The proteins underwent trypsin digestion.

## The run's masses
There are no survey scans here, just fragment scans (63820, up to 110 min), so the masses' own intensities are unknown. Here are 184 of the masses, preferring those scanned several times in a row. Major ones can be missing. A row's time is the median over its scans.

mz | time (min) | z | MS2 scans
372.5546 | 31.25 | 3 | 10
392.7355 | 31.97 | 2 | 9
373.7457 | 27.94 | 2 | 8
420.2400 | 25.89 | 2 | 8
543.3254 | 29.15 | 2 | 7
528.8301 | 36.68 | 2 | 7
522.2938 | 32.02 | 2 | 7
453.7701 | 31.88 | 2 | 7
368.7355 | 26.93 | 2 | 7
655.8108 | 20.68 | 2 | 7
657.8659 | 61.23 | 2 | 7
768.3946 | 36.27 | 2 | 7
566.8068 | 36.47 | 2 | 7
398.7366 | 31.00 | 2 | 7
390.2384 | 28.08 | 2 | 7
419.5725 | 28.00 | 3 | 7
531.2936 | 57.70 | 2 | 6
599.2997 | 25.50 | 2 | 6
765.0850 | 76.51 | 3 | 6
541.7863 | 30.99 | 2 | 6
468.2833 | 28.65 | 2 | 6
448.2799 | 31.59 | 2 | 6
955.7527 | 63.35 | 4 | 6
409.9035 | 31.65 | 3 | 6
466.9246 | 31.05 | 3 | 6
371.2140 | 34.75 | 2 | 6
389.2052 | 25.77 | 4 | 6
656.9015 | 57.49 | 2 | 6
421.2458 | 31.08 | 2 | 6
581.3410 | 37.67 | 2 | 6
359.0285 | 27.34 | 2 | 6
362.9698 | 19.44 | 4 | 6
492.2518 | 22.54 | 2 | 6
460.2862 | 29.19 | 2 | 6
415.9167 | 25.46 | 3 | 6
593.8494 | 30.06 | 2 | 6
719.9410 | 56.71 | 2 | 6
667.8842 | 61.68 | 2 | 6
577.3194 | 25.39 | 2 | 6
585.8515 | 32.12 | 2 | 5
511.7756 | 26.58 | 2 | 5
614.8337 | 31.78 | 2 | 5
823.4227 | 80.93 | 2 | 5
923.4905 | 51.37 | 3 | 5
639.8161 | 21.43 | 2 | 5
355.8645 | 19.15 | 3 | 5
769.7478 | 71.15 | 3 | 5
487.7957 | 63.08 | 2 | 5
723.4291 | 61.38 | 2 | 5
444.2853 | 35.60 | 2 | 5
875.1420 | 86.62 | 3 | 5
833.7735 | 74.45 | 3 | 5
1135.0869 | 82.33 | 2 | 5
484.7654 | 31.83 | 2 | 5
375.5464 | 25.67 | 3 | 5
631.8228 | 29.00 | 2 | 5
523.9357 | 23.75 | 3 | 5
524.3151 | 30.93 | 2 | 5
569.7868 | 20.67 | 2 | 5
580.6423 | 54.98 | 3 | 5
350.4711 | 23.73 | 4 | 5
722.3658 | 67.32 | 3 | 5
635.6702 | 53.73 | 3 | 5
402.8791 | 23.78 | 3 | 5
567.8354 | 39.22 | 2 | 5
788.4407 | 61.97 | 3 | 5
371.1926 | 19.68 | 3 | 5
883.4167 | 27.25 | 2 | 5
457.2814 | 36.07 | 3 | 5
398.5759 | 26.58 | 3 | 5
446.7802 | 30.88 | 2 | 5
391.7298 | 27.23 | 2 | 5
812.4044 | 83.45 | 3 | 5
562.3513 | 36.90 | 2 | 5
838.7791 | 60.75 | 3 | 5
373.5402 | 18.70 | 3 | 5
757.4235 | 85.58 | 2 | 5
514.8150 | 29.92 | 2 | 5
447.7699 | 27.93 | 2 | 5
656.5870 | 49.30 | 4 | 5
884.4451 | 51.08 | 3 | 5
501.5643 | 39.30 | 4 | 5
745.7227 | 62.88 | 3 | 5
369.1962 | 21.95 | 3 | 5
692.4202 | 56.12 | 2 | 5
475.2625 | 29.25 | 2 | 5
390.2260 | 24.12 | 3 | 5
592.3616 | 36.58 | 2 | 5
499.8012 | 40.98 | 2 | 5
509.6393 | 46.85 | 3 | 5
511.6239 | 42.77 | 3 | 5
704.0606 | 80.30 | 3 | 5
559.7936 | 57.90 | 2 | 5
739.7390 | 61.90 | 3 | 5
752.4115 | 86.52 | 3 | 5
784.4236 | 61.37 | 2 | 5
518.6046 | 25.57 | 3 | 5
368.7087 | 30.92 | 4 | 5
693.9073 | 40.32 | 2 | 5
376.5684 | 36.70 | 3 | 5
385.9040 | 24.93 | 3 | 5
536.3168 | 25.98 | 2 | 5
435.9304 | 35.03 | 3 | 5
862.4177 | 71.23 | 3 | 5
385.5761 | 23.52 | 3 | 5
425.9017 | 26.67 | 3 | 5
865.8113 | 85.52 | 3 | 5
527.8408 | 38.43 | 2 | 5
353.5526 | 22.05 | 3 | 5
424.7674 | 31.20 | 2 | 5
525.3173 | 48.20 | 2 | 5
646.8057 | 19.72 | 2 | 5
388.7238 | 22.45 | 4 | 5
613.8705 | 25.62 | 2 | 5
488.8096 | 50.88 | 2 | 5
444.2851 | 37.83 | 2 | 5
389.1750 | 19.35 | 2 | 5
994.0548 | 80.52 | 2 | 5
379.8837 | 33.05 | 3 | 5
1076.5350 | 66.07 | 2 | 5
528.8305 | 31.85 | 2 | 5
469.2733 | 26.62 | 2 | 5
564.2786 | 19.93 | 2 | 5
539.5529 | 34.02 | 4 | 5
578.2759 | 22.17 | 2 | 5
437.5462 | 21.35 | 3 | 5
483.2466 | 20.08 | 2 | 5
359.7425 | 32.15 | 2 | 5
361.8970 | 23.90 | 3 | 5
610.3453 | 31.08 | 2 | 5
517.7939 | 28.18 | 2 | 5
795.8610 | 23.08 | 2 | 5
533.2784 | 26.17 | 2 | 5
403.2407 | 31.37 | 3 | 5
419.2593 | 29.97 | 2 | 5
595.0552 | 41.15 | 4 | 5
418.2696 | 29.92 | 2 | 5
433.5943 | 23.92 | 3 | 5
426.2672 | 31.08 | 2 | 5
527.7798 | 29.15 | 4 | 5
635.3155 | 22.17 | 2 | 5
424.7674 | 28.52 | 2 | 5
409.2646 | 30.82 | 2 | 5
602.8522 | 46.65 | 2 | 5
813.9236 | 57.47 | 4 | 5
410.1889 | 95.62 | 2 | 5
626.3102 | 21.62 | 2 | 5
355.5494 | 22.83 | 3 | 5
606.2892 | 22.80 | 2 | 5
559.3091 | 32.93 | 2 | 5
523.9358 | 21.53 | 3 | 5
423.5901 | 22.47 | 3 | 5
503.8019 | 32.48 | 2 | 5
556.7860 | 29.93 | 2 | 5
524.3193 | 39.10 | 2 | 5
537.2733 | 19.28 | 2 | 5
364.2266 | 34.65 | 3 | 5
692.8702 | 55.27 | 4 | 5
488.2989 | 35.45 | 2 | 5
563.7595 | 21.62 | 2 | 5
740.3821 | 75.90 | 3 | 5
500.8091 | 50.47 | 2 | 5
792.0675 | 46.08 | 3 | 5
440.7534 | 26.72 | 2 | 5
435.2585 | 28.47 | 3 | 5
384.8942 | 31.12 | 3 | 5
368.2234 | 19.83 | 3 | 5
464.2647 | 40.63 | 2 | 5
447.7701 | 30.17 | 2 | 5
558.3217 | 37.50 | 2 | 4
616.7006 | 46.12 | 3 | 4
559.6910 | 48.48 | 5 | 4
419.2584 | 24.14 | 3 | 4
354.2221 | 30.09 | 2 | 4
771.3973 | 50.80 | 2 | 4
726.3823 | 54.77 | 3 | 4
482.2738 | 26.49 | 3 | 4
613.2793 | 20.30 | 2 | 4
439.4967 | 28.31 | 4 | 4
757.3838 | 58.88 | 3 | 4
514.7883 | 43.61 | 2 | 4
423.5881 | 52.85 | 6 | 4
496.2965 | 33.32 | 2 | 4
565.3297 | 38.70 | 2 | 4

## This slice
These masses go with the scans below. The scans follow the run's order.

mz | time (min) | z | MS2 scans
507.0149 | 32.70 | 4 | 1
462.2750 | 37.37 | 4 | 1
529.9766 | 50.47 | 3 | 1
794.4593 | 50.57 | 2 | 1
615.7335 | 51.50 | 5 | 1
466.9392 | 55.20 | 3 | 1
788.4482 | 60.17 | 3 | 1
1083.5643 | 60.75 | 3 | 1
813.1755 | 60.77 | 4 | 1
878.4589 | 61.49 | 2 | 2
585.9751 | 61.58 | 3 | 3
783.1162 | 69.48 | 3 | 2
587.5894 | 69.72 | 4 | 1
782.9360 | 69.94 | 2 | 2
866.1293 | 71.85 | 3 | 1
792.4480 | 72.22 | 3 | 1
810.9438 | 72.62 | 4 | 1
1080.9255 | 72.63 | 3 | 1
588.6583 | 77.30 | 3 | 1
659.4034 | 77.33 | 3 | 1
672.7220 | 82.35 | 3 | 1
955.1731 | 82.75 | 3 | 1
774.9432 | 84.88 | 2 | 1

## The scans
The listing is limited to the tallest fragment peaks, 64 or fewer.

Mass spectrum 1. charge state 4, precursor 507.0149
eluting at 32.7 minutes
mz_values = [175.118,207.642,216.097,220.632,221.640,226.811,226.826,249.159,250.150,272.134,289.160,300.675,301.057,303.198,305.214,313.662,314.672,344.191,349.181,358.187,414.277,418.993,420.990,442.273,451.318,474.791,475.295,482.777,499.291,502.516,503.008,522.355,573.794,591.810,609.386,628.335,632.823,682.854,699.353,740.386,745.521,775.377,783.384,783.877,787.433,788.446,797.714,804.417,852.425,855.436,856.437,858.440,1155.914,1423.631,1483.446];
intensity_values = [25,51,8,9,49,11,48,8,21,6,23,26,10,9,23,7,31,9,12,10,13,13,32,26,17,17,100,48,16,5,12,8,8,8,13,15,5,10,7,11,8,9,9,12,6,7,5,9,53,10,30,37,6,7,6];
Putative peptide: [TMTpro]-HGESQW[Dioxidation]NK[TMTpro]ENR
Estimated confidence: probable
Identified fragments: b1++ (221.640), y5++ (482.777), b3++ (314.672), b1 (442.273), y1 (175.118), whole tag (305.214), y2 (289.160), b2++ (250.150), b2 (499.291), b3 (628.335), a1 (414.277), b4-H2O++ (349.181), y10-NH3++ (783.877), b4++ (358.187), y10-H2O++ (783.384), b8++ (804.417), y6++ (591.810), y8++ (699.353), y2-NH3 (272.134), parent-H2O++++ (502.516)

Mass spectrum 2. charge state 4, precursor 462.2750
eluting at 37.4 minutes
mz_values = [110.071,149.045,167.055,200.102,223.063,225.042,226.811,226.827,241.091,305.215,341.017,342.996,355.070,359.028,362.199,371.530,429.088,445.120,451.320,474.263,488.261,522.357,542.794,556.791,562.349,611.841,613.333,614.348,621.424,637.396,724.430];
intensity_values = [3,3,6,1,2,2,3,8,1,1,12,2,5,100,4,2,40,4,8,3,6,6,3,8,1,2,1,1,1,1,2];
Putative peptide: [TMTpro]-ERAGQEHLVAK[TMTpro]
Estimated confidence: probable
Identified fragments: b7++ (556.791), y1 (451.320), y2 (522.357), b6++ (488.261), imm. H (110.071), b7+++ (371.530), whole tag (305.215), b8++ (613.333), y3 (621.424)

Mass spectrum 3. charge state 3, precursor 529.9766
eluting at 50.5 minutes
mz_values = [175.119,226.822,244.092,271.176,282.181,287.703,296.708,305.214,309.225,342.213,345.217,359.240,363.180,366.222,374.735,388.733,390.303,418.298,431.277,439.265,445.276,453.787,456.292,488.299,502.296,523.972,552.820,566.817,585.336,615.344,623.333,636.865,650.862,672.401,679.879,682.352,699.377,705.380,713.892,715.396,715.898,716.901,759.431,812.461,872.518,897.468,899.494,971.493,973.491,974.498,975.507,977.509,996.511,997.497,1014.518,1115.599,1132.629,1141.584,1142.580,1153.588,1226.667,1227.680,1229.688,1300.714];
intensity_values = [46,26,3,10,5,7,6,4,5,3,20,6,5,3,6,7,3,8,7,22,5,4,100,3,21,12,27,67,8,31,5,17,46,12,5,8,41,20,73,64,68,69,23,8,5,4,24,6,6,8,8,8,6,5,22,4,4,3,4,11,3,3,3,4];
Putative peptide: [TMTpro]-IRDSINEPALR
Estimated confidence: confident
Identified fragments: y4 (456.292), b7++ (566.817), y1 (175.119), b9++ (650.862), y6 (699.377), b8++ (615.344), y8 (899.494), b4-NH3 (759.431), y9 (1014.518), y4-NH3 (439.265), b6++ (502.296), b3++ (345.217), parent-H2O+++ (523.972), b3-NH3 (672.401), y10-NH3 (1153.588), y2-NH3 (271.176), y7 (812.461), y5 (585.336), b1 (418.298), y6-NH3 (682.352), b4++ (388.733), b2++ (287.703), y3 (359.240), y9-H2O (996.511), internal-PAL (282.181), y9-NH3 (997.497), b5++ (445.276), b5-NH3 (872.518), b9 (1300.714), whole tag (305.214), b7-NH3 (1115.599), b7 (1132.629), b8 (1229.688), internal-NE (244.092), a1 (390.303), y3-NH3 (342.213)

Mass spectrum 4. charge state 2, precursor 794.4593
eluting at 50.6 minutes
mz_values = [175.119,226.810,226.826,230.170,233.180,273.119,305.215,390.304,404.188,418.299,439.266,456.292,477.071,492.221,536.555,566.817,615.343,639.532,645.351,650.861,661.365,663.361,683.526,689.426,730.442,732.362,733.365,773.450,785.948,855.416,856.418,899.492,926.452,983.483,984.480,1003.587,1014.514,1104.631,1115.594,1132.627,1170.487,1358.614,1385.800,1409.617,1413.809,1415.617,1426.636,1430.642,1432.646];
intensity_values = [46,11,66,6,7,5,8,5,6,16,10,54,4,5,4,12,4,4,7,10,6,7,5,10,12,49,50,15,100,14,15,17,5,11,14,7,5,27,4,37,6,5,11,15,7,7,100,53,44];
Same neutral mass as scan 3, at another charge and at about the same time. Recurring here: scan 3's b7, b7++, b8++, b9++, y1, y4, y8 and y9.
Putative peptide: [TMTpro]-IRDSINEPALR
Estimated confidence: confident
Identified fragments: parent-NH3++ (785.948), y4 (456.292), y1 (175.119), b7 (1132.627), a7 (1104.631), y8 (899.492), b1 (418.299), b7++ (566.817), a10 (1385.800), b3 (689.426), b9++ (650.861), y4-NH3 (439.266), whole tag (305.215), b10 (1413.809), b6 (1003.587), y9 (1014.514), a1 (390.304), b8++ (615.343), b7-NH3 (1115.594)

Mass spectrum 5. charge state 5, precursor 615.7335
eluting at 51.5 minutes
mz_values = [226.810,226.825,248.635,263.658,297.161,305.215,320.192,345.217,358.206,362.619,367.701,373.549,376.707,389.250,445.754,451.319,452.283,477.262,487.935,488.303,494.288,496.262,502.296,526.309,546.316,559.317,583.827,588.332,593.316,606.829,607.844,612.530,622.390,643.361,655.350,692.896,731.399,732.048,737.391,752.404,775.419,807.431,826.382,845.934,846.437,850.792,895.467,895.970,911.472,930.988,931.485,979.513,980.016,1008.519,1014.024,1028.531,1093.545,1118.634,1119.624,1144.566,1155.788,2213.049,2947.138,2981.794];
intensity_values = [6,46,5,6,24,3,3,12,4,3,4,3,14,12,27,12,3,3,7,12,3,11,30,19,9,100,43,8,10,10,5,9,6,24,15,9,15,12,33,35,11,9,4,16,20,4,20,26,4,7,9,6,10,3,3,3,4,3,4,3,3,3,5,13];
Putative peptide: [TMTpro]-RLDSNLNPAVNDQRPTNLPEHTLR
Estimated confidence: confident
Identified fragments: b7++ (559.317), y6 (752.404), b17+++ (737.391), b6++ (502.296), b5++ (445.754), y15++ M+1 (895.970), b9++ (643.361), y15++ (895.467), y14++ M+1 (846.437), y4 (526.309), y14++ (845.934), y12++ (731.399), y5 (655.350), y6++ (376.707), b3++ (345.217), y3 (389.250), y16++ M+1 (931.485), b10++ (692.896), b12++ (807.431), y12+++ (487.935), y16++ (930.988), y4++ (263.658), b8++ (607.844), y6-H2O++ (367.701), whole tag (305.215)

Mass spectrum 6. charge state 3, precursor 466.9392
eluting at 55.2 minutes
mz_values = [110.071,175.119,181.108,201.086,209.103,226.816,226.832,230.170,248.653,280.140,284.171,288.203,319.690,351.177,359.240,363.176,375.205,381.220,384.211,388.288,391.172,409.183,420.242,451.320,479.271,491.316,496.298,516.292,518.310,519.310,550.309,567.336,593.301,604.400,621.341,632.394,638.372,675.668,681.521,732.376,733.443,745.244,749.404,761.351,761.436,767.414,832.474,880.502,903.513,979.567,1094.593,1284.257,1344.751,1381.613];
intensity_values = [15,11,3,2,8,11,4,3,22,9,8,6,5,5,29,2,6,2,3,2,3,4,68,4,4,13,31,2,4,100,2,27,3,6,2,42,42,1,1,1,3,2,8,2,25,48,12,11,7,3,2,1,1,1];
Putative peptide: [TMTpro]-DVIEAAHALR
Estimated confidence: confident
Identified fragments: b2 (519.310), b1 (420.242), y7 (767.414), b3 (632.394), y6 (638.372), y4 (496.298), y3 (359.240), y5 (567.336), b4 (761.436), y4++ (248.653), imm. H (110.071), a2 (491.316), b5 (832.474), y1 (175.119), y8 (880.502), internal-AAH (280.140), y7-H2O (749.404), internal-AH (209.103), y5++ (284.171), b6 (903.513), y2 (288.203), a3 (604.400), y7-H2O++ (375.205), internal-AAHA (351.177), y6++ (319.690), internal-EAAH (409.183), y4-NH3 (479.271), y7++ (384.211), y9 (979.567), internal-AH-CO (181.108), a4 (733.443), y6-NH3 (621.341), internal-EA (201.086), y5-NH3 (550.309)

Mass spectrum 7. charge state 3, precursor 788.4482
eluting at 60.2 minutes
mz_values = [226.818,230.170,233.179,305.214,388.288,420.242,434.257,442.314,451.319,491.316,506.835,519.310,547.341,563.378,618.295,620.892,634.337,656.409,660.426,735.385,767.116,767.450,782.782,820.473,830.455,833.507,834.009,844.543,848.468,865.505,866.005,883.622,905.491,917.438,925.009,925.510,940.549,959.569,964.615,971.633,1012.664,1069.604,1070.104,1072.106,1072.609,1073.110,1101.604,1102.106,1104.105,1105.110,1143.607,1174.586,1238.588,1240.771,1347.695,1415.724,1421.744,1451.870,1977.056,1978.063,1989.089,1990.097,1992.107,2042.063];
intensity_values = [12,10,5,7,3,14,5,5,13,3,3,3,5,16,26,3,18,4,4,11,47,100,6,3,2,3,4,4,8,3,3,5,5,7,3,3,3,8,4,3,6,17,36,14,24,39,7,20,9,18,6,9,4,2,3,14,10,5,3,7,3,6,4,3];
Putative peptide: [TMTpro]-DVDTLGM[Oxidation]ADIEK[TMTpro]K[TMTpro]
Estimated confidence: confident
Identified fragments: parent-CH4SO+++ M+1 (767.450), parent-CH4SO+++ (767.116), b3 (634.337), y4++ (563.378), b1 (420.242), y1 (451.319), b4 (735.385), b9-CH4SO (1174.586), b5 (848.468), whole tag (305.214), y3 (1012.664), y2++ (442.314), b6 (905.491), y2 (883.622), y8-CH4SO (1451.870), b9 (1238.588), y10-CH4SO++ M+1 (834.009), y6++ (656.409), y10++ M+1 (866.005), a2 (491.316), y3++ (506.835), b2 (519.310), y10-CH4SO++ (833.507), a5 (820.473), y5++ (620.892), y10++ (865.505), y5 (1240.771), b5-H2O (830.455)
Probable co-eluting peptide: [TMTpro]-ELIAIDGSANNR (2+, m/z 788.93): b2 (547.341), y6 (618.295), b3 (660.426), b5 (844.543), y9 (917.438), b6 (959.569), y11 (1143.607)

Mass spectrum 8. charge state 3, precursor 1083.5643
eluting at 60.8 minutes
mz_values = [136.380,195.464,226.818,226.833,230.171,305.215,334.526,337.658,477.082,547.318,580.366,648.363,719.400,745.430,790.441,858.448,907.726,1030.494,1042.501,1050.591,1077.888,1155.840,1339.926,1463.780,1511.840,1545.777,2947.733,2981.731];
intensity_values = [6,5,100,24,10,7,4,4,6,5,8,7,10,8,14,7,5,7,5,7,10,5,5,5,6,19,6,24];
Putative peptide: [TMTpro]-NQTAAFINENSQYK[TMTpro]GDYDEK[TMTpro] with an M+1 precursor
Estimated confidence: probable
Identified fragments: b5 (790.441), b4 (719.400), y2 (580.366), b7 (1050.591), b3 (648.363), y4 (858.448), y6 (1030.494), whole tag (305.215), b2 (547.318)

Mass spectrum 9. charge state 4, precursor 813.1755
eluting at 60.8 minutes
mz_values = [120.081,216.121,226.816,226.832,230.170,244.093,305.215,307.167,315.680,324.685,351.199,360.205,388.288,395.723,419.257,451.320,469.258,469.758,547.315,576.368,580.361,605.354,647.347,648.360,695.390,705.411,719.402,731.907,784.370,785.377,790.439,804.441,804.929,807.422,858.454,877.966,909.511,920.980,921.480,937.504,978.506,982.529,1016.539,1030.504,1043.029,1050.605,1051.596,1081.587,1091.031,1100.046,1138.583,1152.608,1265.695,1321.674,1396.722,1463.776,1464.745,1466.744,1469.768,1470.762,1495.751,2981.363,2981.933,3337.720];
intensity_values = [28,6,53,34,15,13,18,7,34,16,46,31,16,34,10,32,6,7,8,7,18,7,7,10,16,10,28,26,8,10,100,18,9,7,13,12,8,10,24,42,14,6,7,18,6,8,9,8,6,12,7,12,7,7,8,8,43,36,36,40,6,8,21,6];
Putative peptide: [TMTpro]-NQTAAFINEN[Deamidated]SQYK[TMTpro]GDYDEK[TMTpro] with an M+1 precursor
Estimated confidence: possible
Also possible: [TMTpro]-NQTAAFINENSQYK[TMTpro]GDYDEK[TMTpro] with an M+2 precursor (unlikely); [TMTpro]-NQTAAFINENSQ[Deamidated]YK[TMTpro]GDYDEK[TMTpro] with an M+1 precursor (unlikely)
The extra dalton could be deamidation or an isotope peak.
Identified fragments for the leading candidate: b5 (790.439), b6 (937.504), y1 (451.320), b4 (719.402), imm. F (120.081), y7++ (731.907), y10++ M+1 (921.480), whole tag (305.215), y6 (1030.504), y2 (580.361), y8-H2O++ (804.441), y3 (695.390), y11++ (978.506), y4 (858.454), y13++ (1100.046), b3 (648.360), y10++ (920.980), b1 (419.257), y8-NH3++ (804.929), b2 (547.315), b7 (1050.605), a6 (909.511), b15++ (1138.583), internal-K[TMTpro]GD (605.354), y12++ (1043.029), b11 (1495.751), y13-H2O++ (1091.031)

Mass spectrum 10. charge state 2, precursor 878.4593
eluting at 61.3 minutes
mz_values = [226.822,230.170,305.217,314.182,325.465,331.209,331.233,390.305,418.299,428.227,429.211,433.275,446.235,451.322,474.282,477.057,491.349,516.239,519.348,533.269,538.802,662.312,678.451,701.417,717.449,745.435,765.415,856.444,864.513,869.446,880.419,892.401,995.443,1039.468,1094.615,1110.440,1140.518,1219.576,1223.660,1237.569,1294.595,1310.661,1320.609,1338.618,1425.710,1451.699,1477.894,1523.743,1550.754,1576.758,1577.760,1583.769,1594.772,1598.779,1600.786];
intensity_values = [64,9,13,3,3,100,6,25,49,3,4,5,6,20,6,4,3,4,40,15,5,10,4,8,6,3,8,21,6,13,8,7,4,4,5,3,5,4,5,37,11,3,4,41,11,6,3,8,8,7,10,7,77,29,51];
Putative peptide: [TMTpro]-ITPTFTEESDGVR
Estimated confidence: confident
Identified fragments: y3 (331.209), b1 (418.299), y12 (1338.618), b2 (519.348), y11 (1237.569), a1 (390.305), y5 (533.269), whole tag (305.217), parent-H2O++ (869.446), b10 (1425.710), y6 (662.312), y8 (892.401), y4 (446.235), b4 (717.449), b5 (864.513), b7 (1094.615), y10 (1140.518), b8 (1223.660), y4-NH3 (429.211), y5-NH3 (516.239), y12-H2O (1320.609), y9 (1039.468), y3-NH3 (314.182), y4-H2O (428.227), a2 (491.349)

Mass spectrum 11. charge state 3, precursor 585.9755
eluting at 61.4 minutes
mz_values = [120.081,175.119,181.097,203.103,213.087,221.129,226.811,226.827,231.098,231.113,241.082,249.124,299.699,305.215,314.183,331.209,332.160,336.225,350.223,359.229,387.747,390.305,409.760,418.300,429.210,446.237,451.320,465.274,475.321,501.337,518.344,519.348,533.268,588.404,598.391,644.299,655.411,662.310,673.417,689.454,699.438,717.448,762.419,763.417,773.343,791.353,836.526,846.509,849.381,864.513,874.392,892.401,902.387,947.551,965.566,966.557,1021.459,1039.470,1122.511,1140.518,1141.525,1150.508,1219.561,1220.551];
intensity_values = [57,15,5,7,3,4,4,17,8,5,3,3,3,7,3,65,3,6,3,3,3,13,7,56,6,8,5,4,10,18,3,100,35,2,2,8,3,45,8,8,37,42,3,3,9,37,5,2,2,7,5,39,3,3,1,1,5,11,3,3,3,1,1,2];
The same neutral mass as scan 10, in a different charge state and at about the same time. Shared peaks include that scan's b5, y3, y4, y5, y6, y8, y9 and y10.
Putative peptide: [TMTpro]-ITPTFTEESDGVR
Estimated confidence: confident
Identified fragments: b2 (519.348), y3 (331.209), imm. F (120.081), b1 (418.300), y6 (662.310), b4 (717.448), y8 (892.401), b4-H2O (699.438), y7 (791.353), y5 (533.268), b2-H2O (501.337), y1 (175.119), a1 (390.305), y9 (1039.470), y7-H2O (773.343), internal-TE (231.098), y6-H2O (644.299), y4 (446.237), a4 (689.454), b5 (864.513), whole tag (305.215), internal-TE-CO (203.103), y4-NH3 (429.210), internal-TF-H2O (231.113), y9-H2O (1021.459), y8-H2O (874.392), a5 (836.526), internal-TF-CO (221.129), y3-NH3 (314.183), internal-TE-H2O (213.087), y10 M+1 (1141.525), internal-TF (249.124), y10 (1140.518), y10-H2O (1122.511), b6-H2O (947.551), b5-H2O (846.509), b3-H2O (598.391), y11-NH3 (1220.551), a3 (588.404), b6 (965.566), y11-H2O (1219.561)

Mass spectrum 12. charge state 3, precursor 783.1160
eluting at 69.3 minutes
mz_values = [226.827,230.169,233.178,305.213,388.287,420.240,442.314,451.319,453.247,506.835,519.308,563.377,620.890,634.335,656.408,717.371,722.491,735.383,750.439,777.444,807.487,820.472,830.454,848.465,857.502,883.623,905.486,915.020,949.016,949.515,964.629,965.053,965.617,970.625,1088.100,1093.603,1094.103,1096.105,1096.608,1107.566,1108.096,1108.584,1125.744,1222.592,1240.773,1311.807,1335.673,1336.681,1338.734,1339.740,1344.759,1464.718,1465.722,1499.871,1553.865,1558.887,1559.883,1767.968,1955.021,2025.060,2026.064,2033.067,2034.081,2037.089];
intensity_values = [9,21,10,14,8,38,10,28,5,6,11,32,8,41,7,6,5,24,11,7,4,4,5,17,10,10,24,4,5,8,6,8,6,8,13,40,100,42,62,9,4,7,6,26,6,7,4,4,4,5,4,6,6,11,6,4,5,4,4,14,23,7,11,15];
Relative to scan 7, this peptide measures about 16.00 Da lighter. The peaks in common include that scan's y1, y2, y2++, y3++, y4++, y5, y5++ and y6++. Moved by the same mass, divided by the ion's charge: scan 7's b9 to 1222.592, y10++ to 857.502.
Putative peptide: [TMTpro]-DVDTLGMADIEK[TMTpro]K[TMTpro]
Estimated confidence: confident
Identified fragments: b3 (634.335), b1 (420.240), y4++ (563.377), y1 (451.319), b9 (1222.592), b4 (735.383), b6 (905.486), b5 (848.465), whole tag (305.213), y8++ (750.439), b2 (519.308), y8 (1499.871), y10++ (857.502), y2 (883.623), y2++ (442.314), b8 (1107.566), y5++ (620.890), b12++ M+1 (949.515), parent-NH3+++ (777.444), y6++ (656.408), y6 (1311.807), y5 (1240.773), y4 (1125.744), b4-H2O (717.371), b11 M+1 (1465.722), y3++ (506.835), b11 (1464.718), b12++ (949.016), b5-H2O (830.454), b10 M+1 (1336.681), b10 (1335.673), y11++ (915.020), a5 (820.472)

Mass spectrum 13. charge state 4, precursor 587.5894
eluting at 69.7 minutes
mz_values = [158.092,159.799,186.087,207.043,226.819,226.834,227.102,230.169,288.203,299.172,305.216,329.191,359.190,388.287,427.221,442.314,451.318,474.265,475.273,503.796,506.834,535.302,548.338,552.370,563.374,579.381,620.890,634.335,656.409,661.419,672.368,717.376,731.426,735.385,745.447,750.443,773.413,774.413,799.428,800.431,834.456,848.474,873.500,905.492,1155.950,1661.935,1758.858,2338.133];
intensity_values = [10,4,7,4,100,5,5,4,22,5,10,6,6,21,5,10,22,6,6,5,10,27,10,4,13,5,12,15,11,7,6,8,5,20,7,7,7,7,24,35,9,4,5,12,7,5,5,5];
Same neutral mass as scan 12, at another charge and at about the same time. Recurring here: that scan's b6, y1, y2++, y3++, y4++, y5++, y6++ and y8++.
Putative peptide: [TMTpro]-DVDTLGMADIEK[TMTpro]K[TMTpro]
Estimated confidence: confident
Identified fragments: y1 (451.318), b4 (735.385), b3 (634.335), y4++ (563.374), y5++ (620.890), b6 (905.492), y6++ (656.409), y2++ (442.314), y3++ (506.834), whole tag (305.216), b4-H2O (717.376), y8++ (750.443), b5 (848.474)
Probable co-eluting peptide: [TMTpro]-TEPLQITTELPGR (3+, m/z 587.00): y3 (329.191), b2 (535.302), y6 (672.368), y7 (773.413), b5 (873.500)

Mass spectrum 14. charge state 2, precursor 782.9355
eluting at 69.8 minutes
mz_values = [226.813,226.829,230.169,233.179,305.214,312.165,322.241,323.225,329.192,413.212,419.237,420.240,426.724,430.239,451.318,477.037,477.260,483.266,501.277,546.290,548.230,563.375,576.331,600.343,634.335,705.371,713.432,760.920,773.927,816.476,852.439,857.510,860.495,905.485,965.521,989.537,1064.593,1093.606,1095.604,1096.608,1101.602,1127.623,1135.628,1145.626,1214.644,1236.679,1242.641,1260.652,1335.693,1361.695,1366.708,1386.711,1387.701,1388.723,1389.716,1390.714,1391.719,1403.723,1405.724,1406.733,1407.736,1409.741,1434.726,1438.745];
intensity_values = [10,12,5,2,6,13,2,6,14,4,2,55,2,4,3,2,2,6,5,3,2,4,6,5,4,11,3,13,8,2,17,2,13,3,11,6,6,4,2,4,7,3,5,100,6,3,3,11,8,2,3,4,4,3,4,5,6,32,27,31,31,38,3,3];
Putative peptide: [TMTpro]-N[Deamidated]GVEFIVATPGR
Estimated confidence: confident
Identified fragments: y11 (1145.626), b1 (420.240), b5 (852.439), y3 (329.192), y3-NH3 (312.165), y8 (860.495), b4 (705.371), b6 (965.521), parent-H2O++ (773.927), whole tag (305.214), y9 (989.537), y5-H2O (483.266), b7 (1064.593), b3 (576.331), b8 (1135.628), y6 (600.343), y5 (501.277), y4 (430.239), y4-NH3 (413.212), y7 (713.432), y11-H2O (1127.623), b9 (1236.679), b2 (477.260)

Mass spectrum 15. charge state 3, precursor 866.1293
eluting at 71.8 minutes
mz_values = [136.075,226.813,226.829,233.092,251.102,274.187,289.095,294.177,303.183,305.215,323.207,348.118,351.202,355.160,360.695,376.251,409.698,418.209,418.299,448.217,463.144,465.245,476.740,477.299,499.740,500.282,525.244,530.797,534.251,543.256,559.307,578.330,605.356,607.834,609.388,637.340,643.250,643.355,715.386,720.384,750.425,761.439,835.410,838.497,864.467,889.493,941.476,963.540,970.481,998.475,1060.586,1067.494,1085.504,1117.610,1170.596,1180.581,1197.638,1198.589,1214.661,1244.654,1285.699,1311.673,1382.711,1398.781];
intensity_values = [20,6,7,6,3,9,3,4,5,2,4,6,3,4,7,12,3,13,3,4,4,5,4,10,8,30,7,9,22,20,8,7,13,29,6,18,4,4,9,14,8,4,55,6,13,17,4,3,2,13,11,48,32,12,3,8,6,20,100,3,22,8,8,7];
Putative peptide: [TMTpro]-ATQDDYSLLAPGPVNIHPEVR
Estimated confidence: confident
Identified fragments: y11 (1214.661), b5 (835.410), b7-H2O (1067.494), b7 (1085.504), y4 (500.282), y11++ (607.834), y12 (1285.699), imm. Y (136.075), b8 (1198.589), y5 (637.340), b4 (720.384), y7 (864.467), b6 (998.475), b3 (605.356), b1 (376.251), y10 (1117.610), y9 (1060.586), b2 (477.299), y9++ (530.797), y2 (274.187), y10++ (559.307), y6 (750.425), b9 (1311.673), b8-H2O (1180.581), b10 (1382.711), internal-PGPVNI (578.330), y13 (1398.781), y11-NH3 (1197.638), internal-YS-H2O (233.092), internal-PGPVN (465.245), y12++ (643.355), internal-PGPV (351.202), a8 (1170.596), internal-YS (251.102), y8 (963.540), a6 (970.481), whole tag (305.215)

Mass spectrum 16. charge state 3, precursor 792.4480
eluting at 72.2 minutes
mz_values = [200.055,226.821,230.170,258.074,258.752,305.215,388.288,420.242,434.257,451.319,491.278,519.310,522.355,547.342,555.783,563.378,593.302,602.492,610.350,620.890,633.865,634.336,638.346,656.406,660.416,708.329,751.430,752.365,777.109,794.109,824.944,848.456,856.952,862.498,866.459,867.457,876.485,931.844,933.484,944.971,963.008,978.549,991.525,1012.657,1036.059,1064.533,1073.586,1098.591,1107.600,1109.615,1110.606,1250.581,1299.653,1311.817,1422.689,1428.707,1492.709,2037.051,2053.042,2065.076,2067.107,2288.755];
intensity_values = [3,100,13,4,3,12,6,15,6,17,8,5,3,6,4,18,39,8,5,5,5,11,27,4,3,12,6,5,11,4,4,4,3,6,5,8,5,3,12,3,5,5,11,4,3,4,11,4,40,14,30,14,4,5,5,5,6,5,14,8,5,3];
Against scan 13, this peptide measures about 27.99 Da heavier. Shared peaks include scan 13's b3, y1, y4++, y5++ and y6++. Shifted by that mass: scan 13's b6 to 933.484.
Putative peptide: [TMTpro]-DVDT[Formyl]LGMADIEK[TMTpro]K[TMTpro]
Estimated confidence: probable
Identified fragments: y4++ (563.378), y1 (451.319), b1 (420.242), b9 (1250.581), b6 (933.484), whole tag (305.215), b3 (634.336), y10-H2O++ (862.498), b11 (1492.709), b2 (519.310), b12++ (963.008), y6 (1311.817), y12++ (978.549), y5++ (620.890), b7 (1064.533), y3 (1012.657), y6++ (656.406)

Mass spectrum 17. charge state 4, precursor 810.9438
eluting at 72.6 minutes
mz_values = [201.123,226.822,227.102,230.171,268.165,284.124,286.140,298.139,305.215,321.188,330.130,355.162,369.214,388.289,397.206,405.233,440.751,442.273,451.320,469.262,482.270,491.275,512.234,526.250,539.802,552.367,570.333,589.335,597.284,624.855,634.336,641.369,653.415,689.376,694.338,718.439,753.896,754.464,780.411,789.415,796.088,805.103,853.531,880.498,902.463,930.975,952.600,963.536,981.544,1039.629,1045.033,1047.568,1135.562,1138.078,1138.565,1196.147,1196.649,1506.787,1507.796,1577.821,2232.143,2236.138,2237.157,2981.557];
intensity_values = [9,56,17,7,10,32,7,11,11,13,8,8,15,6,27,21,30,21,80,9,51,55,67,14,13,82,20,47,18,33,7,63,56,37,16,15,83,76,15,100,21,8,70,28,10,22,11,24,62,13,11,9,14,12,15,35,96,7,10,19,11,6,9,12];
Putative peptide: [TMTpro]-HQAPAATPVAEEAPEGIDLSVVTTTK[TMTpro]
Estimated confidence: confident
Identified fragments: b13++ (789.415), b12++ (753.896), y2 (552.367), y1 (451.320), y4 (754.464), y5 (853.531), internal-PEGID (512.234), b3 (641.369), b7 (981.544), y3 (653.415), b7++ (491.275), b7-H2O++ (482.270), b9++ (589.335), b11++ (689.376), b10++ (624.855), internal-PEG (284.124), b6++ (440.751), b6 (880.498), internal-PVAE (397.206), b7-H2O (963.536), b16++ (930.975), b5++ (405.233), b1 (442.273), b2 (570.333), b13 (1577.821), internal-PVAEEA (597.284), internal-PE (227.102), b13-H2O++ (780.411), internal-ATPV (369.214), internal-PVAEE (526.250), y7 (1039.629), b8++ (539.802), b3++ (321.188), b18++ (1045.033), whole tag (305.215), y6 (952.600), internal-EAP (298.139), internal-PVA (268.165), b12 M+1 (1507.796), b15++ (902.463), internal-LS (201.123), internal-AEE (330.130), internal-APEG (355.162), internal-GID (286.140), b12 (1506.787)

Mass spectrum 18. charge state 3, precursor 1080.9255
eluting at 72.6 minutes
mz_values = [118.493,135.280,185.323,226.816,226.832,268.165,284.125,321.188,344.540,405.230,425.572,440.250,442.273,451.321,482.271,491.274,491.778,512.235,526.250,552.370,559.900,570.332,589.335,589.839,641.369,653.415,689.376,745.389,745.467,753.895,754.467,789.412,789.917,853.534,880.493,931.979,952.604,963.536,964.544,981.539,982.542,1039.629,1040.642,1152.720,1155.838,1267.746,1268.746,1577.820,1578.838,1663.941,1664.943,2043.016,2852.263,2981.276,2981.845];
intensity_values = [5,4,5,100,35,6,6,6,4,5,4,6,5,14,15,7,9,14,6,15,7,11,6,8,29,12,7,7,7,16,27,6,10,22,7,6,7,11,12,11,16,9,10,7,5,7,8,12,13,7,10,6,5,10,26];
The same neutral mass as scan 17, in a different charge state and at about the same time. The peaks in common include scan 17's b13++, y1, y2, y3, y4, y5, y6 and y7.
Putative peptide: [TMTpro]-HQAPAATPVAEEAPEGIDLSVVTTTK[TMTpro]
Estimated confidence: confident
Identified fragments: b3 (641.369), y4 (754.467), y5 (853.534), b12++ (753.895), b7-H2O++ (482.271), y2 (552.370), internal-PEGID (512.235), y1 (451.321), y3 (653.415), b7-H2O M+1 (964.544), b13 (1577.820), b7 (981.539), b7-H2O (963.536), b2 (570.332), y13 M+1 (1664.943), b13++ M+1 (789.917), y7 (1039.629), b7++ M+1 (491.778), y9 M+1 (1268.746), b9++ M+1 (589.839), b11++ (689.376), y6 (952.604), y8 (1152.720), b7++ (491.274), y13 (1663.941), y9 (1267.746), b6 (880.493), b12-NH3++ (745.389), internal-PVA (268.165), b13++ (789.412), b3++ (321.188), internal-PEG (284.125), b9++ (589.335), internal-PVAEE (526.250), b1 (442.273), b5++ (405.230)

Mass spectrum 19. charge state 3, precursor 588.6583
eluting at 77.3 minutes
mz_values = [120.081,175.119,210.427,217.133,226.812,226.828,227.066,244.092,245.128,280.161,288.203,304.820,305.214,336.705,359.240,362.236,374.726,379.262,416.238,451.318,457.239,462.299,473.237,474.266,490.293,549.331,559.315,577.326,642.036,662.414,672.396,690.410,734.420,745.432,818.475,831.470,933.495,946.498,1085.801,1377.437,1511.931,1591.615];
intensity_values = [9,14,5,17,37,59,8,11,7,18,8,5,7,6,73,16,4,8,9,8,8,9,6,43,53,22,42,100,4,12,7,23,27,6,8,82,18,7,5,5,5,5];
Putative peptide: [TMTpro]-GQSLQDPFLN[Deamidated]ALR
Estimated confidence: confident
Identified fragments: b3 (577.326), y7 (831.470), y3 (359.240), b2 (490.293), y4 (474.266), b3-H2O (559.315), y6 (734.420), b4 (690.410), a3 (549.331), b6 (933.495), internal-PF-CO (217.133), b1 (362.236), y1 (175.119), a4 (662.414), internal-QD (244.092), y7++ (416.238), imm. F (120.081), a2 (462.299), y2 (288.203), b5 (818.475), y4-NH3 (457.239), internal-PF (245.128), b4-H2O (672.396), y8 (946.498), whole tag (305.214), internal-DPFL (473.237)

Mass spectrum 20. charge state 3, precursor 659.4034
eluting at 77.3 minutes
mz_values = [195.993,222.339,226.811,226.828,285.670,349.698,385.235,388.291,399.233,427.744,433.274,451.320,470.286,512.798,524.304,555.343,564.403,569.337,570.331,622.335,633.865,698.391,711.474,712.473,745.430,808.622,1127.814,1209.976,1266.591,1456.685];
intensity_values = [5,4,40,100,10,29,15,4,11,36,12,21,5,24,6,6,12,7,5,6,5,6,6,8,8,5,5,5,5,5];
Putative peptide: [TMTpro]-GAHAGVGLGIQFLK[TMTpro]
Estimated confidence: confident
Identified fragments: b7++ (427.744), b5++ (349.698), b9++ (512.798), y1 (451.320), y2 (564.403), b2 (433.274), b6++ (399.233), b3++ (285.670), b10++ (569.337), y3 (711.474), b5 (698.391), b3 (570.331)

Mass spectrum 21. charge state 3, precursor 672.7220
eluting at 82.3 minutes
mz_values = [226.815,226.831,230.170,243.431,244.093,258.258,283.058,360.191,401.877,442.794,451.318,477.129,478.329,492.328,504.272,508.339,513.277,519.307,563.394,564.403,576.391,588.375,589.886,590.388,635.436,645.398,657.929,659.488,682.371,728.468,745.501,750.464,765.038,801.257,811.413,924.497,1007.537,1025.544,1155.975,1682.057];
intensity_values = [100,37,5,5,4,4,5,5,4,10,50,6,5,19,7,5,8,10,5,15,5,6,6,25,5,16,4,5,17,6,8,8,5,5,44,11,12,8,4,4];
Putative peptide: [TMTpro]-DVYEITLQDAIK[TMTpro]
Estimated confidence: confident
Identified fragments: y1 (451.318), b4 (811.413), b3 (682.371), y2 (564.403), b6-H2O (1007.537), b5 (924.497), b2 (519.307), b6 (1025.544), y4 (750.464), y3 (635.436)

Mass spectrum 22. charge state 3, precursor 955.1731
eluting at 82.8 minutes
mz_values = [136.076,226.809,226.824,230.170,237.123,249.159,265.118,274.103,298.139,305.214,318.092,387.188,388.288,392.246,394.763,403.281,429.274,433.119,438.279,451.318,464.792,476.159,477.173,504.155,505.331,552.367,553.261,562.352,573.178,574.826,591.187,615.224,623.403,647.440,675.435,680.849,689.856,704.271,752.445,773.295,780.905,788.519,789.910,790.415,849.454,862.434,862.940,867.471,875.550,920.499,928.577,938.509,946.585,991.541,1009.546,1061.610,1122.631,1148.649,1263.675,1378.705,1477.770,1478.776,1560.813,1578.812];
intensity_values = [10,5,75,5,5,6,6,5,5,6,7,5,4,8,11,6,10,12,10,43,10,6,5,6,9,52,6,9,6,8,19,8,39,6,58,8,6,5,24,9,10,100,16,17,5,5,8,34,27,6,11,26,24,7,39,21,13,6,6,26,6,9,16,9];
Putative peptide: [TMTpro]-SLGLISADSDDVTYIAADEATK[TMTpro]
Estimated confidence: confident
Identified fragments: b5 (788.519), b4 (675.435), y2 (552.367), y1 (451.318), y7 (1009.546), y3 (623.403), y5 (867.471), b6 (875.550), y6 (938.509), b11 (1378.705), y4 (752.445), b7 (946.585), b8 (1061.610), b13-H2O (1560.813), y8 (1122.631), internal-DSDD (433.119), b7-H2O (928.577), imm. Y (136.076), b12 M+1 (1478.776), b13 (1578.812), b3 (562.352), b2 (505.331), b1 (392.246), y7-H2O (991.541), internal-DSD (318.092), whole tag (305.214), b9 (1148.649), b12 (1477.770), internal-TY (265.118), b10 (1263.675), y6-H2O (920.499), a4 (647.440), internal-SAD (274.103), internal-TY-CO (237.123), y5-H2O (849.454), internal-ISAD (387.188)

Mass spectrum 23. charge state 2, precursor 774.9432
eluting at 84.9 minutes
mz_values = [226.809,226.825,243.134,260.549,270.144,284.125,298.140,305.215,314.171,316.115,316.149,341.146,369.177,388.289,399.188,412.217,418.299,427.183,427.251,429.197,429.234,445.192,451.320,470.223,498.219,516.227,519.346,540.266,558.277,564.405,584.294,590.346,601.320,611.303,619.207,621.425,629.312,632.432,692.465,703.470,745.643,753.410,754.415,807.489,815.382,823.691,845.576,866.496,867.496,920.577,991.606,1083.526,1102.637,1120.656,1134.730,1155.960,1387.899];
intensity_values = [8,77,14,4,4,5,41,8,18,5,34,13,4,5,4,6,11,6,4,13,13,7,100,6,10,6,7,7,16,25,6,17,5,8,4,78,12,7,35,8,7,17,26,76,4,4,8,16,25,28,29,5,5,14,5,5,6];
Putative peptide: DSILEAIDAGIK[TMTpro]
Estimated confidence: confident
Identified fragments: y1 (451.320), y3 (621.425), y5 (807.489), b3-H2O (298.140), y4 (692.465), b3 (316.149), y7 (991.606), y6 (920.577), y2 (564.405), internal-LEA (314.171), b5 (558.277), internal-LE (243.134), y8 (1120.656), internal-EAID (429.197), b4 (429.234), b6 (629.312), whole tag (305.215), b6-H2O (611.303), b5-H2O (540.266), a6 (601.320), y8-H2O (1102.637)

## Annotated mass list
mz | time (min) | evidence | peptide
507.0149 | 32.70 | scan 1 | [TMTpro]-HGESQW[Dioxidation]NK[TMTpro]ENR
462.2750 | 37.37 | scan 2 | [TMTpro]-ERAGQEHLVAK[TMTpro]
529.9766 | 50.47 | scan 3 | [TMTpro]-IRDSINEPALR
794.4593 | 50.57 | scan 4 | [TMTpro]-IRDSINEPALR
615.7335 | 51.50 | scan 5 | [TMTpro]-RLDSNLNPAVNDQRPTNLPEHTLR
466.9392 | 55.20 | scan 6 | [TMTpro]-DVIEAAHALR
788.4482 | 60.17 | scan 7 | [TMTpro]-DVDTLGM[Oxidation]ADIEK[TMTpro]K[TMTpro]
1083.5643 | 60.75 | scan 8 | [TMTpro]-NQTAAFINENSQYK[TMTpro]GDYDEK[TMTpro] with an M+1 precursor
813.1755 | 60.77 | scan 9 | [TMTpro]-NQTAAFINEN[Deamidated]SQYK[TMTpro]GDYDEK[TMTpro] with an M+1 precursor (uncertain)
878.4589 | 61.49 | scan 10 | [TMTpro]-ITPTFTEESDGVR
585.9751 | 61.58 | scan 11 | [TMTpro]-ITPTFTEESDGVR
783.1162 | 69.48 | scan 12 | [TMTpro]-DVDTLGMADIEK[TMTpro]K[TMTpro]
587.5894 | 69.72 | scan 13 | [TMTpro]-DVDTLGMADIEK[TMTpro]K[TMTpro]
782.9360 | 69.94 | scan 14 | [TMTpro]-N[Deamidated]GVEFIVATPGR
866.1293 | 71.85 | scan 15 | [TMTpro]-ATQDDYSLLAPGPVNIHPEVR
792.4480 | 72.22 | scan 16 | [TMTpro]-DVDT[Formyl]LGMADIEK[TMTpro]K[TMTpro]
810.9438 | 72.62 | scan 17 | [TMTpro]-HQAPAATPVAEEAPEGIDLSVVTTTK[TMTpro]
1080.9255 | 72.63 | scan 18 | [TMTpro]-HQAPAATPVAEEAPEGIDLSVVTTTK[TMTpro]
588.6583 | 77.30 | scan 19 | [TMTpro]-GQSLQDPFLN[Deamidated]ALR
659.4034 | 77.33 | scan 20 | [TMTpro]-GAHAGVGLGIQFLK[TMTpro]
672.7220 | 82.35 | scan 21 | [TMTpro]-DVYEITLQDAIK[TMTpro]
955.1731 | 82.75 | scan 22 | [TMTpro]-SLGLISADSDDVTYIAADEATK[TMTpro]
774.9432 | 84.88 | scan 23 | DSILEAIDAGIK[TMTpro]